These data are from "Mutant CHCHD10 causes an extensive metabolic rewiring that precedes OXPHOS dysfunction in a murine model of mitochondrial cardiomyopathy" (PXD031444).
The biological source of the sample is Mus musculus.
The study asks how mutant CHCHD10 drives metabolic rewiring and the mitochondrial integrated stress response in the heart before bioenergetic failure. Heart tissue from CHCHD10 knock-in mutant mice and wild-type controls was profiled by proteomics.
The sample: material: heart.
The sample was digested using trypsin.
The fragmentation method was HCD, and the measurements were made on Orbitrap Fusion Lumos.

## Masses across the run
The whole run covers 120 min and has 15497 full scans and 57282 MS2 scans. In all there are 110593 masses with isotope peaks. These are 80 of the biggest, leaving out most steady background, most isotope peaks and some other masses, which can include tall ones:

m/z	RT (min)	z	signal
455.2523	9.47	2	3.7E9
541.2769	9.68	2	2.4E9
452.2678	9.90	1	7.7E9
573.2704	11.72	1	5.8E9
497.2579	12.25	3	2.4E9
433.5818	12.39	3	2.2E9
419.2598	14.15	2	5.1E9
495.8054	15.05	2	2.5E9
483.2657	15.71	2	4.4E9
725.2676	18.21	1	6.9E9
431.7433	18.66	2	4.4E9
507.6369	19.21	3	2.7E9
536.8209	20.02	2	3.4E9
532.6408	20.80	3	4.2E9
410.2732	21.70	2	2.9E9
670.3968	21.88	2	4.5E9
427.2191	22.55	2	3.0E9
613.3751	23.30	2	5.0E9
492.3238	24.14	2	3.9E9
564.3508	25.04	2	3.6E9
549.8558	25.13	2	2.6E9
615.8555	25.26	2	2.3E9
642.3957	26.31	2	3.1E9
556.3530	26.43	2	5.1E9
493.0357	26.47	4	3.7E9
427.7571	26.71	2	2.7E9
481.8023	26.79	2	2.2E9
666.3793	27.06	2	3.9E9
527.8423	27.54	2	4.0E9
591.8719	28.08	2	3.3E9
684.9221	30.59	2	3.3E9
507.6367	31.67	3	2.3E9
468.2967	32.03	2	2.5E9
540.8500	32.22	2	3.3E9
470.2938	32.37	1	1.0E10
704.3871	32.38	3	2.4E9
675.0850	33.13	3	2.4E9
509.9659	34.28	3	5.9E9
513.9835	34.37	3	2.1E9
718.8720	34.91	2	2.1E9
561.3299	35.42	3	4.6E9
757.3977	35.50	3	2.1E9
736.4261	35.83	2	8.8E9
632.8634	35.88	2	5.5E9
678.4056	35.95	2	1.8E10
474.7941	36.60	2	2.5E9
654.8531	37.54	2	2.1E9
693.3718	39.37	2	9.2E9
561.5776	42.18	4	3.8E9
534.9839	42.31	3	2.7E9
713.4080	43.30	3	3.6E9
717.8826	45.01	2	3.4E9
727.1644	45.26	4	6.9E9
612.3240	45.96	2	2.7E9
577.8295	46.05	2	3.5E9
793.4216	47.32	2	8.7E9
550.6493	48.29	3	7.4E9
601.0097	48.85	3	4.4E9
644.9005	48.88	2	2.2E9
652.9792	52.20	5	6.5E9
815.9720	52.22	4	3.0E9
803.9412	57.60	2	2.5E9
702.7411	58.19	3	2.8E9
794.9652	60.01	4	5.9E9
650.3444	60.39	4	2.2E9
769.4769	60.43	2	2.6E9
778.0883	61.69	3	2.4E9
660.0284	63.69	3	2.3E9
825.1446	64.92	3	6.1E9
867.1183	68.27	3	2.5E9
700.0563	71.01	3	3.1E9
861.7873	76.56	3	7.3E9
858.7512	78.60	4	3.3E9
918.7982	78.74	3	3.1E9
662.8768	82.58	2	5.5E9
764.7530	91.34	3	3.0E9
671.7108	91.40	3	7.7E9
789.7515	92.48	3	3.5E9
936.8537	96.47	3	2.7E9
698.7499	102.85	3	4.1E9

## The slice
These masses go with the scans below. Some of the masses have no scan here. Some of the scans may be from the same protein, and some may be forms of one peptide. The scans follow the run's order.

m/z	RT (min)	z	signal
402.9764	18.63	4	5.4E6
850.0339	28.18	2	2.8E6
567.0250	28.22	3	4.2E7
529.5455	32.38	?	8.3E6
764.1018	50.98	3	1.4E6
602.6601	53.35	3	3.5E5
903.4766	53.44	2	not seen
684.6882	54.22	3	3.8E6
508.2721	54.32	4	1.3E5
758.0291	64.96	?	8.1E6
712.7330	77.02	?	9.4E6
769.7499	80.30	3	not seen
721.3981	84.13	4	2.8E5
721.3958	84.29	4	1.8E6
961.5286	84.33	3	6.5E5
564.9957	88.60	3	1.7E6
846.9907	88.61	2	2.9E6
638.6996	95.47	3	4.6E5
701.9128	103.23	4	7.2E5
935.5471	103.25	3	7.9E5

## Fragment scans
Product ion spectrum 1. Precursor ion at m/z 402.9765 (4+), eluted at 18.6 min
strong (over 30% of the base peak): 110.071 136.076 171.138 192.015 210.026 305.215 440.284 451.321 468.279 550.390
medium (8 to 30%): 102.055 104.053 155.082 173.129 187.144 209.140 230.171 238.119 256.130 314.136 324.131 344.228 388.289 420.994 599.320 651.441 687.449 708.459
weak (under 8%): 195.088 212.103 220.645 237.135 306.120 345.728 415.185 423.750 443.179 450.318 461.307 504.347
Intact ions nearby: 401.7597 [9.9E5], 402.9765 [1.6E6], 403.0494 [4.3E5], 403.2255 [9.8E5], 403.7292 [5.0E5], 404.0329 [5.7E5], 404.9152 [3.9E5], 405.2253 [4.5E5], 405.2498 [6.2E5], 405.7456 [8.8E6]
Hits:
#1 [+304.2071]-YMEGHHVK[+304.2071] - 99%
Interpreted peaks: y1 (451.321), b1 (468.279), whole tag (305.215), y2 (550.390), Y immonium (136.076), H immonium (110.071), a1 (440.284), M immonium (104.053), y3^2+ (344.228), y3 (687.449), internal-EGH (324.131), b2 (599.320), E immonium (102.055), internal-HV-CO (209.140), internal-EGH-H2O (306.120), internal-GH (195.088), internal-HV (237.135)

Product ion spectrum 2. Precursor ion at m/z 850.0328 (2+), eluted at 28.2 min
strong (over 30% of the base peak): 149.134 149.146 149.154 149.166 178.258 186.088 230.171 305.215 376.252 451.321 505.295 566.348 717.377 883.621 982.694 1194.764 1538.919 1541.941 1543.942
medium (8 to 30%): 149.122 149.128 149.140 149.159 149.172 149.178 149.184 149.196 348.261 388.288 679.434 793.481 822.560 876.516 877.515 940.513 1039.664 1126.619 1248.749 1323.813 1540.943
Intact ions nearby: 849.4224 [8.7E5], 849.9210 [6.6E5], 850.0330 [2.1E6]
Hits:
#1 [+304.2071]-AEPDVK[+304.2071]K[+304.2071] - 95%
Interpreted peaks: y1 (451.321), y5 (1194.764), b1 (376.252), y3 (982.694), b2 (505.295), y2 (883.621), whole tag (305.215), b4 (717.377), b6 (1248.749), y6 (1323.813), a1 (348.261)

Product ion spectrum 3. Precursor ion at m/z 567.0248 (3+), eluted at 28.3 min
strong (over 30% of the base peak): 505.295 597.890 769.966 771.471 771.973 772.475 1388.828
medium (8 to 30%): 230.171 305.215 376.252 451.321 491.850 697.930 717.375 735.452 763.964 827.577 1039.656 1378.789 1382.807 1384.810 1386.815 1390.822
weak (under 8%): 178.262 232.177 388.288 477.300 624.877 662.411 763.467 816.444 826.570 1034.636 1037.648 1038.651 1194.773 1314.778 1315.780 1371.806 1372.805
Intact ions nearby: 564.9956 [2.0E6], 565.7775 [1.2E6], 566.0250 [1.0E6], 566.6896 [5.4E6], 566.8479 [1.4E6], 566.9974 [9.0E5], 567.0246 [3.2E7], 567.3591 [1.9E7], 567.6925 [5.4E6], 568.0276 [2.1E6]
Same neutral mass as scan 2, at another charge and at about the same time. Shared peaks include scan 2's b1, b2, b4, y1 and y5.
Hits:
#1 [+304.2071]-AEPDVK[+304.2071]K[+304.2071] - 99%
Interpreted peaks: y5^2+ (597.890), b2 (505.295), y3^2+ (491.850), b4 (717.375), b1 (376.252), y1 (451.321), whole tag (305.215), b6^2+ (624.877), y6^2+ (662.411), y5 (1194.773), b5 (816.444), a2 (477.300)

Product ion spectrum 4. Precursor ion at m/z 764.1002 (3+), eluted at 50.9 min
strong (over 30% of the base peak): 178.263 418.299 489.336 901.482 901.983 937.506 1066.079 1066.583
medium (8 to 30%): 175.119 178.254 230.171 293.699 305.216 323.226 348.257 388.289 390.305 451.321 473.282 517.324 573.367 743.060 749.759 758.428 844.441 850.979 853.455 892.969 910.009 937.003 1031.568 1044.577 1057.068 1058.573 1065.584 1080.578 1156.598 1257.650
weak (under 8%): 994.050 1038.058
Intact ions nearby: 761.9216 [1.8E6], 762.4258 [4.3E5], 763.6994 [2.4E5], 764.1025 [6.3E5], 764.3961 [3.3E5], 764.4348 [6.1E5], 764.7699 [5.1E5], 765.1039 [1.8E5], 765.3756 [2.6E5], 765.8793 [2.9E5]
Hits:
#1 [+304.2071]-LAPPPPRTPEQVTEIANR - 90%
Interpreted peaks: y16^2+ iso1 (901.983), b2 (489.336), b1 (418.299), y16^2+ (901.482), y17^2+ iso1 (937.506), whole tag (305.216), y1 (175.119), y17^2+ (937.003), a1 (390.305), y16-NH3^2+ (892.969), y10 (1156.598), y4 (473.282), p-NH3^3+ (758.428), b7^2+ (517.324), y15-NH3^2+ (844.441), y11 (1257.650)

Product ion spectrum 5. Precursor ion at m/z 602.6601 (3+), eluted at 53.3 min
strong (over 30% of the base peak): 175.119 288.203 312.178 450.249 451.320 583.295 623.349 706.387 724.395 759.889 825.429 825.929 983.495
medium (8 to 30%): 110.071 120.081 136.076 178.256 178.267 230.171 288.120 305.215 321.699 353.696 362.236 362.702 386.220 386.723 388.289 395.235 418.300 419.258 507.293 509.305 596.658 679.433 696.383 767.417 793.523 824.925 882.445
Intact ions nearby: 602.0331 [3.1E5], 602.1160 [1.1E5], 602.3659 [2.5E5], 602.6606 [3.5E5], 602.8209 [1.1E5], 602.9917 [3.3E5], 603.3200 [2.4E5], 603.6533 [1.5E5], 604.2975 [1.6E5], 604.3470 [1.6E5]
Hits:
#1 [+304.2071]-GFNTVTDAIGVDHR - 90%
Interpreted peaks: y2 (312.178), b4 (724.395), y5 (583.295), b3 (623.349), y1 (175.119), y9 (983.495), b4-H2O (706.387), y8 (882.445), b2 (509.305), y7 (767.417), y6 (696.383), whole tag (305.215), H immonium (110.071), b1 (362.236), internal-TDA (288.120), F immonium (120.081)

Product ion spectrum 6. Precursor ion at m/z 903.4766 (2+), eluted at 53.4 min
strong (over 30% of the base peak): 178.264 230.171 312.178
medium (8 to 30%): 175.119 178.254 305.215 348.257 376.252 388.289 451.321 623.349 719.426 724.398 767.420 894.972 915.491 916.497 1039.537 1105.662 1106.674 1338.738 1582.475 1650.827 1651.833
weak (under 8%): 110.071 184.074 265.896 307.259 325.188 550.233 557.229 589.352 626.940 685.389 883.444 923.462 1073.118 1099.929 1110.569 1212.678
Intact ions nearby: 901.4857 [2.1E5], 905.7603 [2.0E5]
Same neutral mass as scan 5, at another charge and at about the same time. Shared peaks include that scan's b3, b4, y1, y2 and y7.
Hits:
#1 [+304.2071]-GFNTVTDAIGVDHR - 90%
Interpreted peaks: y2 (312.178), y7 (767.420), y1 (175.119), whole tag (305.215), b7 (1039.537), b3 (623.349), b4 (724.398), p-NH3^2+ (894.972), b8 (1110.569), H immonium (110.071)

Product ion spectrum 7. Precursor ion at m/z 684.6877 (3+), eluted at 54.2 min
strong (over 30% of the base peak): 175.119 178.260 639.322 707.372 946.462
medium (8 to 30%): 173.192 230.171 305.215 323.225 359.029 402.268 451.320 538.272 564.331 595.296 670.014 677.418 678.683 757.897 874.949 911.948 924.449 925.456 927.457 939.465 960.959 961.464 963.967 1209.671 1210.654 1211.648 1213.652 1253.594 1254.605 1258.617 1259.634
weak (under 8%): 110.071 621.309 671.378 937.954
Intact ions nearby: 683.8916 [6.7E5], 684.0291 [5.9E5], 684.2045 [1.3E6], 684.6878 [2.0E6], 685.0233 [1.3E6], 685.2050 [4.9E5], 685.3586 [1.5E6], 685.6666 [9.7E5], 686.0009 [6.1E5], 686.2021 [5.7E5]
Hits:
#1 [+304.2071]-TTGLVGLAVC[+57.0215]DTPHER, carrying a sodium ion in place of a proton (+21.982 Da) at an undetermined site - 40%
#2 anything else - 60%
Interpreted peaks: y5 (639.322), y1 (175.119), b15^2+ (939.465), p-H2O^3+ (678.683), y4 (538.272), b4 (677.418), whole tag (305.215), b14^2+ (874.949), b3 (564.331), H immonium (110.071), y5-H2O (621.309)

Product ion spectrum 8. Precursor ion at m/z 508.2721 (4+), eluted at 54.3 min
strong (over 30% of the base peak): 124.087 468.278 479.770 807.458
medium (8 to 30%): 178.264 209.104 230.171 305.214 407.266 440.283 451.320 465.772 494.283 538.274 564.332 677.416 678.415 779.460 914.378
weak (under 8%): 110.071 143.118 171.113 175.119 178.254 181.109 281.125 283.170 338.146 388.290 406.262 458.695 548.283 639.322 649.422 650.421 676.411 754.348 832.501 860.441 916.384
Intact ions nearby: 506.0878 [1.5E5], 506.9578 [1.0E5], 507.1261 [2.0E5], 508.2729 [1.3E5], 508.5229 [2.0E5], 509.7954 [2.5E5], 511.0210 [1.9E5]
Hits:
#1 [+304.2071]-TTGLVGLAVC[+57.0215]DTPHER - 90%
Interpreted peaks: b3 (564.332), b4 (677.416), y4 (538.274), whole tag (305.214), y7 (914.378), y5 (639.322), y6 (754.348), H immonium (110.071), a4 (649.422), b1 (406.262), y1 (175.119)

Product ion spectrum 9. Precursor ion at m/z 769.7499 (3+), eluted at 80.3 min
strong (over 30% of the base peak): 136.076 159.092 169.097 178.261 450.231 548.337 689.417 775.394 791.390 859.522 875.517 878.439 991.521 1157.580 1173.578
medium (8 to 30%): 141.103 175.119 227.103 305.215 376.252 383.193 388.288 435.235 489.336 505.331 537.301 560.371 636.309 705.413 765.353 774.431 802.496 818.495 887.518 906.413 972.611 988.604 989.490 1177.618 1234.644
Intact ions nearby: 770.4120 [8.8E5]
Hits:
#1 K[+304.2071]DPELWGSVLLESNPYR - 95%
Interpreted peaks: a5 (859.522), b2 (548.337), Y immonium (136.076), W immonium (159.092), y8 (991.521), y7 (878.439), y11 (1234.644), y6 (765.353), b4 (774.431), b5 (887.518), whole tag (305.215), y5 (636.309), y3 (435.235), b6^2+ (537.301), y1 (175.119), y10 (1177.618)

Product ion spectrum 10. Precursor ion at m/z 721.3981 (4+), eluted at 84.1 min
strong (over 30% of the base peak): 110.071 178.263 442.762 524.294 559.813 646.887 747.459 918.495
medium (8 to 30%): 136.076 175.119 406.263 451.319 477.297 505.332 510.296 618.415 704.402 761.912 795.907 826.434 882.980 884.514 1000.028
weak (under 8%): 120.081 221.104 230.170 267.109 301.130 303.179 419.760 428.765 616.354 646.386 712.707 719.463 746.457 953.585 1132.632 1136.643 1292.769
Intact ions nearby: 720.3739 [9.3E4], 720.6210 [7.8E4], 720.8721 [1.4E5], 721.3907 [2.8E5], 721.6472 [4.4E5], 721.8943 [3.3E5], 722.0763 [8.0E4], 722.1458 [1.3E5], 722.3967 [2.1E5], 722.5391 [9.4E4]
Hits:
#1 [+304.2071]-TVLEHYALEDDPLEAFK[+304.2071]QR - 99%
Interpreted peaks: b4 (747.459), b5^2+ (442.762), y8^2+ (646.887), H immonium (110.071), y13^2+ (918.495), b7^2+ (559.813), b6^2+ (524.294), b3 (618.415), b2 (505.332), y12^2+ (882.980), y11^2+ (826.434), y14^2+ (1000.028), y9^2+ (704.402), y1 (175.119), Y immonium (136.076), y10^2+ (761.912), y5^2+ (477.297), b11^2+ (795.907), b5 (884.514), b1 (406.263), y8 (1292.769), internal-HY (301.130), y5 (953.585), y15^3+ (712.707), F immonium (120.081), a4 (719.463), b8^2+ (616.354), internal-EH (267.109), y2 (303.179)

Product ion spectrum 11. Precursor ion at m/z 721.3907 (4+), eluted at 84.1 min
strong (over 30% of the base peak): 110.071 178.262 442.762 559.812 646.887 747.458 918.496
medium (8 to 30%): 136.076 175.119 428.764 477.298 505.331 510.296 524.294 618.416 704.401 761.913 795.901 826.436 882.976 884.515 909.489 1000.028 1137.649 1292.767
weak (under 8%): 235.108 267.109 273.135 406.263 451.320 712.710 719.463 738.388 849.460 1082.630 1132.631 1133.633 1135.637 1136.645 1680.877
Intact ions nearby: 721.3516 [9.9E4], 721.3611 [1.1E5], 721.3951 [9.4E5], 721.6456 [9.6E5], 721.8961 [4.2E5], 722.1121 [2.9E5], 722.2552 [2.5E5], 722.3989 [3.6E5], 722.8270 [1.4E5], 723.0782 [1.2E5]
Same precursor as scan 10 and at about the same time. Shared peaks include scan 10's y8^2+, y9^2+, y10^2+, y11^2+, y12^2+, y13^2+, y14^2+ and y15^3+.
Hits:
#1 [+304.2071]-TVLEHYALEDDPLEAFK[+304.2071]QR - 90%
Interpreted peaks: b5^2+ (442.762), b4 (747.458), y8^2+ (646.887), H immonium (110.071), y13^2+ (918.496), b7^2+ (559.812), b6^2+ (524.294), b3 (618.416), y12^2+ (882.976), y11^2+ (826.436), b2 (505.331), y14^2+ (1000.028), b11^2+ (795.901), y9^2+ (704.401), y10^2+ (761.913), y1 (175.119), y8 (1292.767), Y immonium (136.076), b5 (884.515), y13-H2O^2+ (909.489), y5^2+ (477.298), b1 (406.263), y15^3+ (712.710), internal-YA (235.108), y6 (1082.630), a4 (719.463), b10^2+ (738.388), internal-EH (267.109)

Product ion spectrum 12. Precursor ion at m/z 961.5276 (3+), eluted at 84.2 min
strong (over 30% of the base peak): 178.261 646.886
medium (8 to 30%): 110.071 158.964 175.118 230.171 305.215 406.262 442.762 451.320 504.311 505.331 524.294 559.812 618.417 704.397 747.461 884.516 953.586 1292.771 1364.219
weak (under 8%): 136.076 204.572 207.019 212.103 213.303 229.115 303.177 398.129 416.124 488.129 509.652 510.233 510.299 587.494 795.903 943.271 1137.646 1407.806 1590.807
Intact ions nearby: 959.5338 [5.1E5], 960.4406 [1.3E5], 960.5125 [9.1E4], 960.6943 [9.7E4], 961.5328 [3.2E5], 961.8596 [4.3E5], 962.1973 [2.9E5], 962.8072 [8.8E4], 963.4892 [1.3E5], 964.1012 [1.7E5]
Same neutral mass as scan 10, at another charge and at about the same time. Shared peaks include that scan's b7^2+, b11^2+, y1, y2, y5, y8, y8^2+ and y9^2+.
Hits:
#1 [+304.2071]-TVLEHYALEDDPLEAFK[+304.2071]QR - 99%
Interpreted peaks: y8^2+ (646.886), y8 (1292.771), b4 (747.461), b5^2+ (442.762), H immonium (110.071), b7^2+ (559.812), b5 (884.516), y5 (953.586), b2 (505.331), b6^2+ (524.294), b1 (406.262), b3 (618.417), y1 (175.118), y9^2+ (704.397), whole tag (305.215), b11 (1590.807), b11^2+ (795.903), y9 (1407.806), y2 (303.177), Y immonium (136.076)

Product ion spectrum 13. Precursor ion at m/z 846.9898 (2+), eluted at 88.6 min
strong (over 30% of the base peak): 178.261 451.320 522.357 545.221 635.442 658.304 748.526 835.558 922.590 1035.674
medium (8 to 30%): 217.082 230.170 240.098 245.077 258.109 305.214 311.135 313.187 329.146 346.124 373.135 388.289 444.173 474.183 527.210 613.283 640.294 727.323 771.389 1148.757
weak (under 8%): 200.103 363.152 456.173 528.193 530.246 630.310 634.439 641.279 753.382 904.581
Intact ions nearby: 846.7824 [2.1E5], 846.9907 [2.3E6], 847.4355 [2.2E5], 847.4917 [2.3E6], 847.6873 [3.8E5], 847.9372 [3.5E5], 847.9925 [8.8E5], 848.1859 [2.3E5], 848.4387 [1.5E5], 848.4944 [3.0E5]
Hits:
#1 TDEQALLSSILAK[+304.2071] - 99%
Interpreted peaks: y3 (635.442), y2 (522.357), y1 (451.320), y6 (922.590), y7 (1035.674), y5 (835.558), b5 (545.221), y4 (748.526), b6 (658.304), b2 (217.082), y8 (1148.757), b5-H2O (527.210), b3 (346.124), internal-EQ-H2O (240.098), internal-EQA-H2O (311.135), b6-H2O (640.294), internal-DEQA (444.173), internal-DEQ (373.135), internal-EQ (258.109), b4 (474.183), internal-EQA (329.146), internal-QAL (313.187), internal-DE (245.077), whole tag (305.214), b7 (771.389), b7-H2O (753.382), b4-H2O (456.173), internal-QA (200.103), y6-H2O (904.581), a6 (630.310), b5-NH3 (528.193), b6-NH3 (641.279)

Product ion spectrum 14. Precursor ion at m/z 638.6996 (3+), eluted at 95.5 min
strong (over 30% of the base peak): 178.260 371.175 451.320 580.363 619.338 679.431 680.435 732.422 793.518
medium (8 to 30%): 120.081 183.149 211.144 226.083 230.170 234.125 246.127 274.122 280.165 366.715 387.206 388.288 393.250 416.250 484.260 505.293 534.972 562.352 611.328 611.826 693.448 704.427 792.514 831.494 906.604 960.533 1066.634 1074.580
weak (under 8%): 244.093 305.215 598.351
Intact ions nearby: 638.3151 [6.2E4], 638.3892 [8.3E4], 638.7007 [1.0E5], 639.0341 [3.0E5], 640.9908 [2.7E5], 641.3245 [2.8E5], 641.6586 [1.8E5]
Hits:
#1 [+304.2071]-AENLVENFLEK[+304.2071] - 99%
Interpreted peaks: y2 (580.363), y1 (451.320), b4 (732.422), b3 (619.338), y3 (693.448), b5 (831.494), F immonium (120.081), b6 (960.533), y2-H2O (562.352), b7 (1074.580), a4 (704.427), b2 (505.293), internal-EN-H2O (226.083), whole tag (305.215), internal-EN (244.093)

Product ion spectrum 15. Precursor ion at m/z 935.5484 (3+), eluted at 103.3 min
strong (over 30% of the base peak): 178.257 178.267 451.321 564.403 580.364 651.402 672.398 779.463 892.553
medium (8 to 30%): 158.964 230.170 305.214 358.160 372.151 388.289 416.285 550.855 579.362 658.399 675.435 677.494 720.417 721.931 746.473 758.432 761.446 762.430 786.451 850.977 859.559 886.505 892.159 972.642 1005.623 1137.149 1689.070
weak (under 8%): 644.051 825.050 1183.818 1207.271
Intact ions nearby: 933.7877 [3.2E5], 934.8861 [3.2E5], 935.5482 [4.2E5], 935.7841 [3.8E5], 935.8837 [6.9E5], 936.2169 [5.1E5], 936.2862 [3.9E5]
Hits:
#1 [+304.2071]-KLEALLQGGEVEEVILQAEK[+304.2071] - 95%
Interpreted peaks: y1 (451.321), y3 (651.402), y2 (580.364), y5 (892.553), y4 (779.463), b10^2+ (672.398), b13^2+ (850.977), y6 (1005.623), b5 (859.559), b11^2+ (721.931), b6 (972.642), b12^2+ (786.451), whole tag (305.214), b4 (746.473), b7^2+ (550.855), y4-NH3 (762.430), b8^2+ (579.362), internal-QGGE (372.151), b3 (675.435), internal-EVE (358.160), y4-H2O (761.446)

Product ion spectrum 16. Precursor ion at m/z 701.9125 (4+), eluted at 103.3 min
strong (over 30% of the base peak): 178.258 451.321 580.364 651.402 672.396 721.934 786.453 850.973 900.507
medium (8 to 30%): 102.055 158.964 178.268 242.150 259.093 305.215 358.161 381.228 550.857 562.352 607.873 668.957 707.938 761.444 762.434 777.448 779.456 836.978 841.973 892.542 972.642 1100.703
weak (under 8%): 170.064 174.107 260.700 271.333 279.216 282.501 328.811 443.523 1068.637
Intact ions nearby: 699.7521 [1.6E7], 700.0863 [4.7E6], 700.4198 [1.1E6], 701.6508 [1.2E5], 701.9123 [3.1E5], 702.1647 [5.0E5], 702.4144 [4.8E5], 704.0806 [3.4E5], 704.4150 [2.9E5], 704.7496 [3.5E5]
The same neutral mass as scan 15, in a different charge state and at about the same time. Shared peaks include scan 15's b11^2+, b12^2+, b13^2+, y1, y2, y3, y4 and y5.
Hits:
#1 [+304.2071]-KLEALLQGGEVEEVILQAEK[+304.2071] - 98%
Interpreted peaks: b13^2+ (850.973), y3 (651.402), y1 (451.321), b12^2+ (786.453), y2 (580.364), b10^2+ (672.396), b11^2+ (721.934), b14^2+ (900.507), y4 (779.456), internal-LQ (242.150), y4-NH3 (762.434), y5 (892.542), b6 (972.642), y4-H2O^2+ (381.228), E immonium (102.055), b7 (1100.703), internal-EVE (358.161), internal-EE (259.093), y4-H2O (761.444), y2-H2O (562.352), b9^2+ (607.873), b13-H2O^2+ (841.973), b12-H2O^2+ (777.448), whole tag (305.215), b7^2+ (550.857)

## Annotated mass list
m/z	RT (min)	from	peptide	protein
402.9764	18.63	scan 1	[+304.2071]-YMEGHHVK[+304.2071]	Timm50
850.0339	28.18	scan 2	[+304.2071]-AEPDVK[+304.2071]K[+304.2071]	Ndufa5
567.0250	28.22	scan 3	[+304.2071]-AEPDVK[+304.2071]K[+304.2071]	Ndufa5
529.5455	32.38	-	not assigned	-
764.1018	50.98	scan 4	[+304.2071]-LAPPPPRTPEQVTEIANR	Timm50
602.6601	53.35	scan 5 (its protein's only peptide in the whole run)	[+304.2071]-GFNTVTDAIGVDHR	Dhodh (rests on one peptide)
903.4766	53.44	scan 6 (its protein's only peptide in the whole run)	[+304.2071]-GFNTVTDAIGVDHR	Dhodh (rests on one peptide)
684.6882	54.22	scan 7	[+304.2071]-TTGLVGLAVC[+57.0215]DTPHER with a sodium ion in place of a proton (+21.982 Da); the site is not settled (only a guess)	Ndufa5, if the peptide is right
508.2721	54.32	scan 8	[+304.2071]-TTGLVGLAVC[+57.0215]DTPHER	Ndufa5
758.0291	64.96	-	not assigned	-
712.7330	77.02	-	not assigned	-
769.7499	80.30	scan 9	K[+304.2071]DPELWGSVLLESNPYR	Cltc
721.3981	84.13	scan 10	[+304.2071]-TVLEHYALEDDPLEAFK[+304.2071]QR	Timm50
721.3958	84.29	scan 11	[+304.2071]-TVLEHYALEDDPLEAFK[+304.2071]QR	Timm50
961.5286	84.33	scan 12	[+304.2071]-TVLEHYALEDDPLEAFK[+304.2071]QR	Timm50
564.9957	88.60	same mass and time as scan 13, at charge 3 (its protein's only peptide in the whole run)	TDEQALLSSILAK[+304.2071]	Lamtor1 (rests on one peptide)
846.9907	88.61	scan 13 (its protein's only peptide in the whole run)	TDEQALLSSILAK[+304.2071]	Lamtor1 (rests on one peptide)
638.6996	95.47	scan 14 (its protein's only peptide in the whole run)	[+304.2071]-AENLVENFLEK[+304.2071]	Casp12 (rests on one peptide)
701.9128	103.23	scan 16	[+304.2071]-KLEALLQGGEVEEVILQAEK[+304.2071]	Ndufa5
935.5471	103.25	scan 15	[+304.2071]-KLEALLQGGEVEEVILQAEK[+304.2071]	Ndufa5

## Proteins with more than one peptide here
- Scans 1, 4, 10, 11 and 12: 3 peptides of Mitochondrial import inner membrane translocase subunit TIM50 (Timm50, Q9D880). These scans cover residues 26-43, 225-232 and 296-314 of its 353 residues.
- Scans 2, 3, 8, 15 and 16: 3 peptides of NADH dehydrogenase [ubiquinone] 1 alpha subcomplex subunit 5 (Ndufa5, Q9CPP6). These scans cover residues 8-23 and 61-86 of its 116 residues. Scan 7 may belong here too.